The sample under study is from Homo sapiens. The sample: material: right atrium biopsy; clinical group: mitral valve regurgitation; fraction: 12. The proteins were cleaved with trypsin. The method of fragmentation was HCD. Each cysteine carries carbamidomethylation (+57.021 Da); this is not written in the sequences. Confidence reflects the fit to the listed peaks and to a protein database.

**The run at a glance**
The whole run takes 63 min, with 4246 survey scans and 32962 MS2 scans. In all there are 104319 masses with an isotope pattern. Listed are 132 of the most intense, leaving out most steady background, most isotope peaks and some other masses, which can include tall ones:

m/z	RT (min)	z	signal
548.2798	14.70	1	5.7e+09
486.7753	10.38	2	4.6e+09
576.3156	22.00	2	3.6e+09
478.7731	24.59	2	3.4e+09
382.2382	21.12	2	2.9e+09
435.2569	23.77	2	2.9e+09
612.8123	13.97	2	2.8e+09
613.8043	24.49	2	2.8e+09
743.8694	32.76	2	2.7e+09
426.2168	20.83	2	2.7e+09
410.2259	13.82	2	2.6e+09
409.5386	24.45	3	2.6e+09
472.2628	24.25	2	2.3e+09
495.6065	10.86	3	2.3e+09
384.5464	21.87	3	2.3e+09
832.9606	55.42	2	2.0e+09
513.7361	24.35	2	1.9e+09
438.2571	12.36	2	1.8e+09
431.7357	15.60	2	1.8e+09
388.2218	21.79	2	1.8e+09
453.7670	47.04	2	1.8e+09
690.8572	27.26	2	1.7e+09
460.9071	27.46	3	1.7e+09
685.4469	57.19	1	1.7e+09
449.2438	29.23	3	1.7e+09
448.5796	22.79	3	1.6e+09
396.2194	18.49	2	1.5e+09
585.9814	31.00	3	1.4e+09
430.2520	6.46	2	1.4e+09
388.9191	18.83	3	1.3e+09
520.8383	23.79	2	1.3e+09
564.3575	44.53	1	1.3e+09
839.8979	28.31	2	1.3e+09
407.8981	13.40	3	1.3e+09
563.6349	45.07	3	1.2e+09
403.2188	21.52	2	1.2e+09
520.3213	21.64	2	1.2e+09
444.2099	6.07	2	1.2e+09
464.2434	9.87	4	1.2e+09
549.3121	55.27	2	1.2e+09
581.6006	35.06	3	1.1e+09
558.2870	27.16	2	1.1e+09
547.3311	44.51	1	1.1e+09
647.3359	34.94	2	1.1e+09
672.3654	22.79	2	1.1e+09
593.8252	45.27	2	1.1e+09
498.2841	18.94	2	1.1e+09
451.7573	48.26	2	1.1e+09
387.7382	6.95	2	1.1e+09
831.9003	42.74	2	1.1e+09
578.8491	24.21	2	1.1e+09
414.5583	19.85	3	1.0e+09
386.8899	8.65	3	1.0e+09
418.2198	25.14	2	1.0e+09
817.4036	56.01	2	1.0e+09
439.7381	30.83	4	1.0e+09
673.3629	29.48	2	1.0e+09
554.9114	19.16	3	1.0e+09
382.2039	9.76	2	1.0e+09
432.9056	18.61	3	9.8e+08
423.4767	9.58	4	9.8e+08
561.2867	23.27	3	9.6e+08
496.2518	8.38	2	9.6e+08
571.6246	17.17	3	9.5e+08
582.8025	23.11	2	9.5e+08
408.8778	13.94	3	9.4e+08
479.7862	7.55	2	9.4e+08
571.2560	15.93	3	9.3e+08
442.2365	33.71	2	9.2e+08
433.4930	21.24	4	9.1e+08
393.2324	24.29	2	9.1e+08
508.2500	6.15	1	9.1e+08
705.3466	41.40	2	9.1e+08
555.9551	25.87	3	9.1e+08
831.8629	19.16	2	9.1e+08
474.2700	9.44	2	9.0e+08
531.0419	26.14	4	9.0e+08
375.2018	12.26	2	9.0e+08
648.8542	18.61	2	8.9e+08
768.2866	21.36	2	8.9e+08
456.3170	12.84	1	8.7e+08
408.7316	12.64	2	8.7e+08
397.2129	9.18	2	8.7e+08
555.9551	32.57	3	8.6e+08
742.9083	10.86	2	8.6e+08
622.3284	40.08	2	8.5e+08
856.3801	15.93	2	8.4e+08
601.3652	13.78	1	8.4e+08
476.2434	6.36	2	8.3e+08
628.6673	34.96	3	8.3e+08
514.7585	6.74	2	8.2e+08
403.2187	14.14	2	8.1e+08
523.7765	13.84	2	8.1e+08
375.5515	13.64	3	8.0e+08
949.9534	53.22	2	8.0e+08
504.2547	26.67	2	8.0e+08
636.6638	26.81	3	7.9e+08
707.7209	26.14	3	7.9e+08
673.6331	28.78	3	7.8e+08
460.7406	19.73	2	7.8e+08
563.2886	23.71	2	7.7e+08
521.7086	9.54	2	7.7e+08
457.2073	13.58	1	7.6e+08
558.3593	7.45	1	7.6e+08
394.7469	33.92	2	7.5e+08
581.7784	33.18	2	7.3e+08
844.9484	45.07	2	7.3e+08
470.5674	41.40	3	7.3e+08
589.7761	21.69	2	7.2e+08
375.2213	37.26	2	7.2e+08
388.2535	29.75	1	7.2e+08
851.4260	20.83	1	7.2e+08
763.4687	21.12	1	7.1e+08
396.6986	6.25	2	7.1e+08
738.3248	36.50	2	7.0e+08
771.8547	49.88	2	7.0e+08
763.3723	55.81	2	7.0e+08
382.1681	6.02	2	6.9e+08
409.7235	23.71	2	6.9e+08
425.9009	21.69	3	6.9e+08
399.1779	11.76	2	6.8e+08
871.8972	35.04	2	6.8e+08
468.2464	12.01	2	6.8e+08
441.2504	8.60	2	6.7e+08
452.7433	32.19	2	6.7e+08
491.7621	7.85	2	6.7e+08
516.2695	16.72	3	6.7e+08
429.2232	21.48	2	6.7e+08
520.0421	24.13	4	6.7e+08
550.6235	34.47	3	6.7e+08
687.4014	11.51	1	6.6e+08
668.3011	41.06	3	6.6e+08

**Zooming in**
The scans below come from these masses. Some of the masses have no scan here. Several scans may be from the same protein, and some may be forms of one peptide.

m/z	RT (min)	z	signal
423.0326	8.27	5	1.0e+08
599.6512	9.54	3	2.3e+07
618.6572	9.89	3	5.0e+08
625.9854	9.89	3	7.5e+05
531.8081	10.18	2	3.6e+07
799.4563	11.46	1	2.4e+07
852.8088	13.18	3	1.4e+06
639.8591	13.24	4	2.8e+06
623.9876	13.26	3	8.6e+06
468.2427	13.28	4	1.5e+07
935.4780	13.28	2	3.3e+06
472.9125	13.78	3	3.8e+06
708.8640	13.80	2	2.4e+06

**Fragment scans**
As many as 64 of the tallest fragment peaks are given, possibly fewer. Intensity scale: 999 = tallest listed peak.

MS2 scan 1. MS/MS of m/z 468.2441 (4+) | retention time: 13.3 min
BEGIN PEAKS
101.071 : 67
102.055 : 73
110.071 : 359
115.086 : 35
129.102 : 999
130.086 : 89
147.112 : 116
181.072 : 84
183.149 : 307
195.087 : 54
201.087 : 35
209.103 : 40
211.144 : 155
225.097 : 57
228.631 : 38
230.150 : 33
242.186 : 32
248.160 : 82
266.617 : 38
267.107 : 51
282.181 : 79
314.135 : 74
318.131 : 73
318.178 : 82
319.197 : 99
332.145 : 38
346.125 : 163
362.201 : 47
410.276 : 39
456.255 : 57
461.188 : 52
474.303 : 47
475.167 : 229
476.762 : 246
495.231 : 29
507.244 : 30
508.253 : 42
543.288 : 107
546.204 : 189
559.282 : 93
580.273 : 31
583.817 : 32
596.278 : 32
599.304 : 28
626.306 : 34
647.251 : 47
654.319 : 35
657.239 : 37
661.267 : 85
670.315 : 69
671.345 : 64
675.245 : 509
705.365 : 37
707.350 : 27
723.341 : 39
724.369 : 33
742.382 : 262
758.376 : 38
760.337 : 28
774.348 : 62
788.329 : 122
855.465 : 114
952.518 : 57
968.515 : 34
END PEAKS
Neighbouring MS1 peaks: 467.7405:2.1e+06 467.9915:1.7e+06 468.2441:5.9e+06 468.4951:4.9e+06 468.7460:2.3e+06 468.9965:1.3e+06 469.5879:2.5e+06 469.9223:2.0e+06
Matched peaks: -
Matches: none found

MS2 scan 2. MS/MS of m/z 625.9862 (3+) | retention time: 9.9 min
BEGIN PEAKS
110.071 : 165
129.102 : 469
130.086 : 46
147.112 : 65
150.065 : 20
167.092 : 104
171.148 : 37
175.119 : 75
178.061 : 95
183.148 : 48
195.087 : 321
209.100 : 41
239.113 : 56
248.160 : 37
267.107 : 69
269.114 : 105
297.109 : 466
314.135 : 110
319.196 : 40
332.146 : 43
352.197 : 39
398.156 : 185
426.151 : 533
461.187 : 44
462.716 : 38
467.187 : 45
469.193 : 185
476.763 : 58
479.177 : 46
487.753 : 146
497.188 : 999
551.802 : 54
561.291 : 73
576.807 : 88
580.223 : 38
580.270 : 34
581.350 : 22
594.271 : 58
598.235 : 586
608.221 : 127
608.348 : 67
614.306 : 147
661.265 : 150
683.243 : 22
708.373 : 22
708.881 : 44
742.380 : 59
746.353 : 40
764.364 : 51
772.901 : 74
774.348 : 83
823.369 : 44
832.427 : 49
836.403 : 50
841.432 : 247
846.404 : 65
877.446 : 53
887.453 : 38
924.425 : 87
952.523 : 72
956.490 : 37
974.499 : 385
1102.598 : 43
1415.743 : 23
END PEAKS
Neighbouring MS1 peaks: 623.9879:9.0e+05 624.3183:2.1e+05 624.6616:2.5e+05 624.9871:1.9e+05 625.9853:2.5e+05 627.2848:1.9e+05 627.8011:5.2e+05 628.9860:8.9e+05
Matched peaks: -
Matches: no peptide assigned

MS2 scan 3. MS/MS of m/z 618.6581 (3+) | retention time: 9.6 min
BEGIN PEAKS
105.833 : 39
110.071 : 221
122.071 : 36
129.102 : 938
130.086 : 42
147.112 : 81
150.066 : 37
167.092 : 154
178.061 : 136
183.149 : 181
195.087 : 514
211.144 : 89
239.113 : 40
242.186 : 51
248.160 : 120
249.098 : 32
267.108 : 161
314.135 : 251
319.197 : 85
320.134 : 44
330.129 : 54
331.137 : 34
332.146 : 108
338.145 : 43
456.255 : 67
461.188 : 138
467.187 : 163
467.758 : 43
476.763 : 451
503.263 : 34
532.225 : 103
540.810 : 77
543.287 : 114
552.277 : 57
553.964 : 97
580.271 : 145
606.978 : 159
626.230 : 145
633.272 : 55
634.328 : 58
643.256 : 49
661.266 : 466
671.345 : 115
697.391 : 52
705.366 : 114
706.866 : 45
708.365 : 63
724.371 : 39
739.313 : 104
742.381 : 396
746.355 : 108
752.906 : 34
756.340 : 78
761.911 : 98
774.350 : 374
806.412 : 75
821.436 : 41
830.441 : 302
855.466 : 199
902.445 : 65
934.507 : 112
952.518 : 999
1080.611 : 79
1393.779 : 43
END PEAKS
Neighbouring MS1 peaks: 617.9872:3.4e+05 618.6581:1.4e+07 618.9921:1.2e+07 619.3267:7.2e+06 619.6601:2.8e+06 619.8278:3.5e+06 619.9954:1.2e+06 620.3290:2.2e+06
Matched peaks: {"147.112": "y1", "248.160": "y2", "319.197": "y3", "456.255": "y4", "543.287": "y5", "671.345": "y6", "742.381": "y7", "855.466": "y8", "952.518": "y9", "476.763": "y9++", "1080.611": "y10", "540.810": "y10++", "1393.779": "y13", "697.391": "y13++", "761.911": "y14++", "830.441": "y15++", "553.964": "y15+++", "195.087": "b2", "332.146": "b3", "461.188": "b4", "532.225": "b5", "661.266": "b6", "331.137": "b6++", "774.350": "b7", "902.445": "b8", "129.102": "y1-H2O", "130.086": "y1-NH3", "724.371": "y7-H2O", "934.507": "y9-H2O", "467.758": "y9-H2O++", "752.906": "y14-H2O++", "821.436": "y15-H2O++", "314.135": "b3-H2O", "643.256": "b6-H2O", "756.340": "b7-H2O", "167.092": "a2", "633.272": "a6", "746.355": "a7", "183.149": "int. PL-CO", "211.144": "int. PL", "239.113": "int. HE-CO", "242.186": "int. IK", "249.098": "int. HE-H2O", "267.108": "int. HE", "320.134": "int. HEA-H2O", "330.129": "int. EAE", "338.145": "int. HEA", "467.187": "int. HEAE", "634.328": "int. PLAQSH", "110.071": "H immonium"}
Matches:
- GHHEAEIKPLAQSHATK [0.60]
- GHHEAELKPLAQSHATK [0.40]
These differ only by I and L, which have the same mass.
From: Myoglobin (MB, P02144)

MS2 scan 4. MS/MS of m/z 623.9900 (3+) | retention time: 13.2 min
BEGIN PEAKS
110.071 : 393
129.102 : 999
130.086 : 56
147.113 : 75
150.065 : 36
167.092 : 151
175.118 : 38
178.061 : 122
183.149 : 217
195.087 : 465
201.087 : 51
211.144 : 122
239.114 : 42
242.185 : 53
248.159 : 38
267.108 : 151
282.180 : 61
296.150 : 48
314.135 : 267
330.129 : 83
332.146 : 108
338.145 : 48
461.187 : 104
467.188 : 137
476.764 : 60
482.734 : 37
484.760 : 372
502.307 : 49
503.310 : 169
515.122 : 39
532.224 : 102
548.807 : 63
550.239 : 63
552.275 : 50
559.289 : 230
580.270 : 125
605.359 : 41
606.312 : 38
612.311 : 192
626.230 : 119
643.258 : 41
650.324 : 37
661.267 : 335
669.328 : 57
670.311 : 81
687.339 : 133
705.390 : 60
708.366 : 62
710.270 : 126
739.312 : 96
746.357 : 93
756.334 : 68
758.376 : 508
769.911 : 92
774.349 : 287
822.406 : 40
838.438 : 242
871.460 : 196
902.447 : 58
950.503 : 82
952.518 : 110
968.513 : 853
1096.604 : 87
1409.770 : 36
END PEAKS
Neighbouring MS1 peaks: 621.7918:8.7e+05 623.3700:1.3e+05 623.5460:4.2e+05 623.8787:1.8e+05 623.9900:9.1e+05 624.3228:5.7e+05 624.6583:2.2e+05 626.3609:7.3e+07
Matched peaks: {"147.113": "y1", "248.159": "y2", "687.339": "y6", "758.376": "y7", "871.460": "y8", "968.513": "y9", "484.760": "y9++", "1096.604": "y10", "548.807": "y10++", "1409.770": "y13", "705.390": "y13++", "769.911": "y14++", "838.438": "y15++", "195.087": "b2", "332.146": "b3", "461.187": "b4", "532.224": "b5", "661.267": "b6", "774.349": "b7", "902.447": "b8", "129.102": "y1-H2O", "130.086": "y1-NH3", "669.328": "y6-H2O", "670.311": "y6-NH3", "950.503": "y9-H2O", "314.135": "b3-H2O", "643.258": "b6-H2O", "756.334": "b7-H2O", "167.092": "a2", "746.357": "a7", "183.149": "int. PL-CO", "201.087": "int. EA", "211.144": "int. PL", "239.114": "int. HE-CO", "242.185": "int. IK", "267.108": "int. HE", "282.180": "int. PLA", "330.129": "int. EAE", "338.145": "int. HEA", "467.188": "int. HEAE", "650.324": "int. PLAQSH(ox)", "110.071": "H immonium"}
Matches:
- GHHEAEIKPLAQSH(ox)ATK [0.35]
- GHHEAELKPLAQSH(ox)ATK [0.35]
- other [0.30]
These differ only by I and L, which have the same mass.
From: Myoglobin (MB, P02144), if the peptide is right

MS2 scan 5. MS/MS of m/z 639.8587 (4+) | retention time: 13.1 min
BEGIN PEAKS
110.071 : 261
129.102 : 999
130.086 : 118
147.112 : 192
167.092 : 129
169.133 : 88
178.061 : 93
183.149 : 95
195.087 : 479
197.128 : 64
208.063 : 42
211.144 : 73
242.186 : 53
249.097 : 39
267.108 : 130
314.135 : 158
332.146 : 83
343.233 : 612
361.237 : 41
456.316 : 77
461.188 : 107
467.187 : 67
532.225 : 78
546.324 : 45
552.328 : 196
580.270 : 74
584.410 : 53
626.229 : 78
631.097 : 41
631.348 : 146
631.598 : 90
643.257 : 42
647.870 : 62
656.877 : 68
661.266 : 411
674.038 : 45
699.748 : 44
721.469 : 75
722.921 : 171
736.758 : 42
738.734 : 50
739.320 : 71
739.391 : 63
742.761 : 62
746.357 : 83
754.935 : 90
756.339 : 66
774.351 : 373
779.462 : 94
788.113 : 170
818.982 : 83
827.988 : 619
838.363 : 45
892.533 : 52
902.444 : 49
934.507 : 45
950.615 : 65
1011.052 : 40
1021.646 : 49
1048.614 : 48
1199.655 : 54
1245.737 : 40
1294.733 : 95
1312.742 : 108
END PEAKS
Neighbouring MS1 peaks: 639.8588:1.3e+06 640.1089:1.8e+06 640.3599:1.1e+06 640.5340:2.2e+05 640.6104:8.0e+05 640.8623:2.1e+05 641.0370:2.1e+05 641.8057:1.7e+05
Matched peaks: {"147.112": "y1", "343.233": "y3", "456.316": "y4", "584.410": "y5", "721.469": "y6", "361.237": "y6++", "950.615": "y8", "1021.646": "y9", "1245.737": "y11", "722.921": "y13++", "779.462": "y14++", "827.988": "y15++", "552.328": "y15+++", "1048.614": "y19++", "788.113": "y21+++", "195.087": "b2", "332.146": "b3", "461.188": "b4", "532.225": "b5", "661.266": "b6", "774.351": "b7", "902.444": "b8", "738.734": "b20+++", "129.102": "y1-H2O", "130.086": "y1-NH3", "818.982": "y15-H2O++", "314.135": "b3-H2O", "643.257": "b6-H2O", "756.339": "b7-H2O", "167.092": "a2", "746.357": "a7", "169.133": "int. PV-CO", "183.149": "int. PL-CO", "197.128": "int. PV", "211.144": "int. PL", "242.186": "int. IK", "249.097": "int. HE-H2O", "267.108": "int. HE", "467.187": "int. HEAE", "110.071": "H immonium"}
Matches:
- GHHEAEIKPLAQSHATKHKIPVK [0.99]
From: Myoglobin (MB, P02144)

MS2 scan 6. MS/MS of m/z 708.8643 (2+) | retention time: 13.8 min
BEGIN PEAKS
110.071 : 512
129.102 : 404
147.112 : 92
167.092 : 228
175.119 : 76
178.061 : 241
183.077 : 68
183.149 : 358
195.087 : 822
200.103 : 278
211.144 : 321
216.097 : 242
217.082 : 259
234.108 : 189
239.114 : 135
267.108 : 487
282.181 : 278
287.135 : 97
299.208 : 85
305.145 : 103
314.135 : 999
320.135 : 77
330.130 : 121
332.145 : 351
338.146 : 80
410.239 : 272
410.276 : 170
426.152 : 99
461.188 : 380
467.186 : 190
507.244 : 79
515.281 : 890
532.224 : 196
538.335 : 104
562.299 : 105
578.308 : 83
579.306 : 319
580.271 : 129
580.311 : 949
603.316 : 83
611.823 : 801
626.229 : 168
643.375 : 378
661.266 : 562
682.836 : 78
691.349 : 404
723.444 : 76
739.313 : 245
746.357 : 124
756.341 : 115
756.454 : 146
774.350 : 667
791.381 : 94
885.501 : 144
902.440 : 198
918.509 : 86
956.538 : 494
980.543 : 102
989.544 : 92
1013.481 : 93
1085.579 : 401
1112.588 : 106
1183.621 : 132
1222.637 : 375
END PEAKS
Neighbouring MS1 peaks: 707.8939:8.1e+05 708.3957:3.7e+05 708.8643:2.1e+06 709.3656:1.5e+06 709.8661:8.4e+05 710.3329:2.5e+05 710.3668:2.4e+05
Matched peaks: {"234.108": "y2", "305.145": "y3", "515.281": "y5", "643.375": "y6", "756.454": "y7", "885.501": "y8", "956.538": "y9", "1085.579": "y10", "1222.637": "y11", "611.823": "y11++", "195.087": "b2", "332.145": "b3", "461.188": "b4", "532.224": "b5", "661.266": "b6", "774.350": "b7", "902.440": "b8", "1112.588": "b10", "1183.621": "b11", "216.097": "y2-H2O", "217.082": "y2-NH3", "287.135": "y3-H2O", "603.316": "y11-NH3++", "314.135": "b3-H2O", "756.341": "b7-H2O", "167.092": "a2", "746.357": "a7", "183.149": "int. PL-CO", "200.103": "int. AQ", "211.144": "int. PL", "239.114": "int. HE-CO", "267.108": "int. HE", "282.181": "int. PLA", "320.135": "int. HEA-H2O", "330.130": "int. EAE", "338.146": "int. HEA", "410.239": "int. PLAQ", "410.276": "int. KPLA", "467.186": "int. HEAE", "110.071": "H immonium"}
Matches:
- GHHEAEIKPLAQS [0.50]
- GHHEAELKPLAQS [0.50]
These differ only by I and L, which have the same mass.
From: Myoglobin (MB, P02144)

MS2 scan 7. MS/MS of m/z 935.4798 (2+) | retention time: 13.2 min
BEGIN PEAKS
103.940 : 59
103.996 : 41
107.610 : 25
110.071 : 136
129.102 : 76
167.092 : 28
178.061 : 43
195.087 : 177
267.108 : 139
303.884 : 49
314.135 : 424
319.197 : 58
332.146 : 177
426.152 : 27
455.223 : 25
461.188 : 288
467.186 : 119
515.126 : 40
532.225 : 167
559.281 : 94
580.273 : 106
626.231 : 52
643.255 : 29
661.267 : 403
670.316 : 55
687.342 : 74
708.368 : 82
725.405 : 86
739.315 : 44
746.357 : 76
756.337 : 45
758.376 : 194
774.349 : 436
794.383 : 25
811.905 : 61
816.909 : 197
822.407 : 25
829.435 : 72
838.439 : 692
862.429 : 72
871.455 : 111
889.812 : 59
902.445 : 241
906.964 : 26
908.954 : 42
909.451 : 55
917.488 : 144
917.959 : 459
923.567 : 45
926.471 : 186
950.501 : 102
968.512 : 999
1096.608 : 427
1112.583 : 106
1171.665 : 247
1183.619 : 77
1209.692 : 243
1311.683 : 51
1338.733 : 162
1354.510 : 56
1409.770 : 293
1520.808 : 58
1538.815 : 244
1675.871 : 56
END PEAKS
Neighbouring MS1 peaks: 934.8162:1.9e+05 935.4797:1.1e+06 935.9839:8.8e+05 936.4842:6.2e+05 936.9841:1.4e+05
Matched peaks: {"319.197": "y3", "559.281": "y5", "687.342": "y6", "758.376": "y7", "871.455": "y8", "968.512": "y9", "1096.608": "y10", "1209.692": "y11", "1338.733": "y12", "1409.770": "y13", "1538.815": "y14", "1675.871": "y15", "838.439": "y15++", "906.964": "y16++", "195.087": "b2", "332.146": "b3", "461.188": "b4", "532.225": "b5", "661.267": "b6", "774.349": "b7", "902.445": "b8", "1112.583": "b10", "1183.619": "b11", "1311.683": "b12", "811.905": "b15++", "862.429": "b16++", "129.102": "y1-H2O", "455.223": "y4-NH3", "670.316": "y6-NH3", "950.501": "y9-H2O", "1520.808": "y14-H2O", "829.435": "y15-H2O++", "314.135": "b3-H2O", "643.255": "b6-H2O", "756.337": "b7-H2O", "167.092": "a2", "746.357": "a7", "926.471": "parent-H2O++", "267.108": "int. HE", "467.186": "int. HEAE", "110.071": "H immonium"}
Matches:
- GHHEAEIKPLAQSH(ox)ATK [0.35]
- GHHEAELKPLAQSH(ox)ATK [0.35]
- other [0.30]
These differ only by I and L, which have the same mass.
From: Myoglobin (MB, P02144), if the peptide is right

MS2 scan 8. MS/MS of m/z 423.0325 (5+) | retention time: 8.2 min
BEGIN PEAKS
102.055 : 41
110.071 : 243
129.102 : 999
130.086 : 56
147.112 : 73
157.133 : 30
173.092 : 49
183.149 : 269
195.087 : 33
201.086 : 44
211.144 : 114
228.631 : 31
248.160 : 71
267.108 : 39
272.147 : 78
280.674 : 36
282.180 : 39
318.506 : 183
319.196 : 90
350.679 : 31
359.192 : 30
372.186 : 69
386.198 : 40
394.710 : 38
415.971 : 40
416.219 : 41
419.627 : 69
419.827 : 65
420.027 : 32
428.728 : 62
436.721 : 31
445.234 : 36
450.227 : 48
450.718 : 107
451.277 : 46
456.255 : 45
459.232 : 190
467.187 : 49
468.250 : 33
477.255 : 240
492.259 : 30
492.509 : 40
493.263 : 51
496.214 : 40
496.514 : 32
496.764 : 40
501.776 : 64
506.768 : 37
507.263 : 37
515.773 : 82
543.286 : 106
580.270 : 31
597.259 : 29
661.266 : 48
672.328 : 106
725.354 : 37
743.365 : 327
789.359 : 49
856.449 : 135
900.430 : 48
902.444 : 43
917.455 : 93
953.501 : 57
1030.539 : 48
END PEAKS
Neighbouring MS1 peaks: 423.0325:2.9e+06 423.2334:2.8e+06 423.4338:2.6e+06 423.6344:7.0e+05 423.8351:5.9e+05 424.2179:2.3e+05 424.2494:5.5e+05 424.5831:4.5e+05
Matched peaks: {"147.112": "y1", "248.160": "y2", "319.196": "y3", "456.255": "y4", "228.631": "y4++", "543.286": "y5", "272.147": "y5++", "672.328": "y6", "743.365": "y7", "372.186": "y7++", "856.449": "y8", "428.728": "y8++", "953.501": "y9", "477.255": "y9++", "318.506": "y9+++", "129.102": "b2++", "451.277": "b4", "359.192": "b6++", "394.710": "b7++", "917.455": "b8", "459.232": "b8++", "1030.539": "b9", "515.773": "b9++", "130.086": "y1-NH3", "725.354": "y7-H2O", "468.250": "y9-H2O++", "350.679": "b6-NH3++", "386.198": "b7-NH3++", "900.430": "b8-NH3", "450.227": "b8-H2O++", "450.718": "b8-NH3++", "506.768": "b9-H2O++", "507.263": "b9-NH3++", "419.627": "parent-NH3^5", "173.092": "int. AT", "183.149": "int. PL-CO", "195.087": "int. GH", "201.086": "int. EA", "211.144": "int. PL", "267.108": "int. HE", "282.180": "int. PLA", "467.187": "int. HEAE", "102.055": "E immonium", "110.071": "H immonium", "419.827": "parent-NH3^5 isotope", "420.027": "parent-NH3^5 2nd isotope"}
Matches:
- KKGHHEAEIKPLAQ(deam)SHATK [0.50]
- KKGHHEAELKPLAQ(deam)SHATK [0.50]
These differ only by I and L, which have the same mass.
From: Myoglobin (MB, P02144)

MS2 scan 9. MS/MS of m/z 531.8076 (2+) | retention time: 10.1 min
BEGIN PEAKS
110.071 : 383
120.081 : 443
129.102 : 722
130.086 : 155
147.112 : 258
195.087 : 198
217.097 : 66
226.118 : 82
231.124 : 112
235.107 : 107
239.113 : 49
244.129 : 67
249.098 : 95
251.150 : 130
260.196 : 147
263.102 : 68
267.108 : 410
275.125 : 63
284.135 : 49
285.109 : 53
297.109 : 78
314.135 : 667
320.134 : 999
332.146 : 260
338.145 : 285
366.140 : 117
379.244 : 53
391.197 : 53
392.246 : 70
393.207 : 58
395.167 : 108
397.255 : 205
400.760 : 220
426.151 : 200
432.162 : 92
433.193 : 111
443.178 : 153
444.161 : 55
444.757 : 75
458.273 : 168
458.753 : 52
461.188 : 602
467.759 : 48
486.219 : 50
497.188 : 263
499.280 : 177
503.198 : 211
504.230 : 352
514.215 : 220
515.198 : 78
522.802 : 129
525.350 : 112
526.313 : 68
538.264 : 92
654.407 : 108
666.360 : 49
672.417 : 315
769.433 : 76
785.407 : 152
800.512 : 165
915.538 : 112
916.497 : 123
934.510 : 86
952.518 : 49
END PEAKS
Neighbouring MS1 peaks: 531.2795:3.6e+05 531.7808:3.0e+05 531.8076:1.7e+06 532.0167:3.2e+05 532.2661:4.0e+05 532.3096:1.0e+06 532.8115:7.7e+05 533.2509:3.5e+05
Matched peaks: {"147.112": "y1", "260.196": "y2", "397.255": "y3", "525.350": "y4", "672.417": "y5", "800.512": "y6", "400.760": "y6++", "915.538": "y7", "458.273": "y7++", "263.102": "b2", "391.197": "b3", "538.264": "b4", "666.360": "b5", "916.497": "b7", "458.753": "b7++", "129.102": "y1-H2O", "130.086": "y1-NH3", "379.244": "y3-H2O", "392.246": "y6-NH3++", "785.407": "b6-H2O", "393.207": "b6-H2O++", "235.107": "a2", "522.802": "parent-H2O++", "526.313": "int. FKHL", "110.071": "H immonium", "120.081": "F immonium"}
Matches:
- FDKFKHLK [0.99]
From: Myoglobin (MB, P02144)

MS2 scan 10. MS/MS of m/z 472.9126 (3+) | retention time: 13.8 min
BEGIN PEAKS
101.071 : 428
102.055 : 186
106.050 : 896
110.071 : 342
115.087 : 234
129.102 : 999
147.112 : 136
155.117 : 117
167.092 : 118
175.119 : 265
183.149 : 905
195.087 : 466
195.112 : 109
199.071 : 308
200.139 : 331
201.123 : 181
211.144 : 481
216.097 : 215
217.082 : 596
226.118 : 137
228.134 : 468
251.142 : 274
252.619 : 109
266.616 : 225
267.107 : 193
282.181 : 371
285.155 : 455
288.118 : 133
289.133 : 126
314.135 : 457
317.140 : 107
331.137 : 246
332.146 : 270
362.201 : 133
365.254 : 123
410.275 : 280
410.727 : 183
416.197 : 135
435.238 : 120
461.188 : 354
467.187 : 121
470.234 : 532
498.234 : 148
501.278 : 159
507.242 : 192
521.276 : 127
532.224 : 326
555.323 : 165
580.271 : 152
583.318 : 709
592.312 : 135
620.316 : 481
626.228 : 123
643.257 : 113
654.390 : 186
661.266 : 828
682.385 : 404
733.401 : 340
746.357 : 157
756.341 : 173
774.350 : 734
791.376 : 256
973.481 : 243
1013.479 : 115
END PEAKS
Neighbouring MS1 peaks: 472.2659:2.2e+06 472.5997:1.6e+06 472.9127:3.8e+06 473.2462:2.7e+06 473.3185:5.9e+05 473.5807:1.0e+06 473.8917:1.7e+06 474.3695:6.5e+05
Matched peaks: {"106.050": "y1", "195.087": "b2", "332.146": "b3", "461.188": "b4", "532.224": "b5", "266.616": "b5++", "661.266": "b6", "331.137": "b6++", "774.350": "b7", "592.312": "b11++", "216.097": "y2-H2O", "217.082": "y2-NH3", "288.118": "y3-NH3", "314.135": "b3-H2O", "643.257": "b6-H2O", "756.341": "b7-H2O", "167.092": "a2", "746.357": "a7", "282.181": "int. PLA", "410.275": "int. KPLA", "467.187": "int. HEAE", "101.071": "Q immonium", "102.055": "E immonium", "110.071": "H immonium"}
Matches:
- GHHEAEIKPLAQS [0.50]
- GHHEAELKPLAQS [0.50]
These differ only by I and L, which have the same mass.
From: Myoglobin (MB, P02144)

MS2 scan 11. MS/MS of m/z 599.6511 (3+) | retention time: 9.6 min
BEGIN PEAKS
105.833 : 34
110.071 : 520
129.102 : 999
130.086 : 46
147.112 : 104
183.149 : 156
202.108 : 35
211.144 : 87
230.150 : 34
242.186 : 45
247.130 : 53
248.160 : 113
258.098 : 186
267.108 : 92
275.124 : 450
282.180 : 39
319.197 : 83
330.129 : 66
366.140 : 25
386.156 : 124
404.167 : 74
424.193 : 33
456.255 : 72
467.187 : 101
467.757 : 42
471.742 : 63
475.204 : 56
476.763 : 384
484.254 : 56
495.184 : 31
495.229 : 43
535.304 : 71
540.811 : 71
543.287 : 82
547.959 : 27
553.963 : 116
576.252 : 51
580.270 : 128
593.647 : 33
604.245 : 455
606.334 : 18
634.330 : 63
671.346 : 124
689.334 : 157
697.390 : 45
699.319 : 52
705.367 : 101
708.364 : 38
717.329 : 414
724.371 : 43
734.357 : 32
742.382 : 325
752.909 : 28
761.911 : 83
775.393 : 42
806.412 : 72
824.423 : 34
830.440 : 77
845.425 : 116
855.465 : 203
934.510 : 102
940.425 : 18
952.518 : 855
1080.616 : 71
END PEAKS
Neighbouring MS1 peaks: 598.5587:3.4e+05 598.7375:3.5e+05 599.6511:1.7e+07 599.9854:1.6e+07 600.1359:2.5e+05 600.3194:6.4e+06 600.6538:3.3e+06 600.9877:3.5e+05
Matched peaks: {"147.112": "y1", "248.160": "y2", "319.197": "y3", "456.255": "y4", "543.287": "y5", "671.346": "y6", "742.382": "y7", "855.465": "y8", "952.518": "y9", "476.763": "y9++", "1080.616": "y10", "540.811": "y10++", "697.390": "y13++", "761.911": "y14++", "830.440": "y15++", "553.963": "y15+++", "275.124": "b2", "404.167": "b3", "475.204": "b4", "604.245": "b5", "717.329": "b6", "845.425": "b7", "471.742": "b8++", "775.393": "b14++", "129.102": "y1-H2O", "130.086": "y1-NH3", "230.150": "y2-H2O", "724.371": "y7-H2O", "934.510": "y9-H2O", "467.757": "y9-H2O++", "752.909": "y14-H2O++", "386.156": "b3-H2O", "699.319": "b6-H2O", "247.130": "a2", "576.252": "a5", "689.334": "a6", "593.647": "parent-H2O+++", "183.149": "int. PL-CO", "211.144": "int. PL", "242.186": "int. IK", "267.108": "int. HE", "282.180": "int. PLA", "330.129": "int. EAE", "424.193": "int. AQSH", "467.187": "int. HEAE", "634.330": "int. PLAQSH", "110.071": "H immonium"}
Matches:
- HHEAEIKPLAQSHATK [0.50]
- HHEAELKPLAQSHATK [0.50]
These differ only by I and L, which have the same mass.
From: Myoglobin (MB, P02144)

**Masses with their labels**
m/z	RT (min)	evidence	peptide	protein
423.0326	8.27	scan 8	KKGHHEAEIKPLAQ(deam)SHATK (I or L uncertain)	MB
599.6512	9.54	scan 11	HHEAEIKPLAQSHATK (I or L uncertain)	MB
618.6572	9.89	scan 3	GHHEAEIKPLAQSHATK (I or L uncertain)	MB
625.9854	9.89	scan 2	unlabelled	-
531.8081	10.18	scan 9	FDKFKHLK	MB
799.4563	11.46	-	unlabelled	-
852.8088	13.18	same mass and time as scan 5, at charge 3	GHHEAEIKPLAQSHATKHKIPVK	MB
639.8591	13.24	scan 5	GHHEAEIKPLAQSHATKHKIPVK	MB
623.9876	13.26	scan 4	GHHEAEIKPLAQSH(ox)ATK (only a guess)	MB, if the peptide is right
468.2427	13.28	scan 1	unlabelled	-
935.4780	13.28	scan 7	GHHEAEIKPLAQSH(ox)ATK (only a guess)	MB, if the peptide is right
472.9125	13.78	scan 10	GHHEAEIKPLAQS (I or L uncertain)	MB
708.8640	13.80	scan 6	GHHEAEIKPLAQS (I or L uncertain)	MB

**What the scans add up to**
- Scans 3, 5, 6, 8, 9, 10 and 11: 6 peptides of Myoglobin (MB, P02144). These scans cover residues 44-51 and 79-103 of its 154 residues. Scans 4 and 7 may belong here too.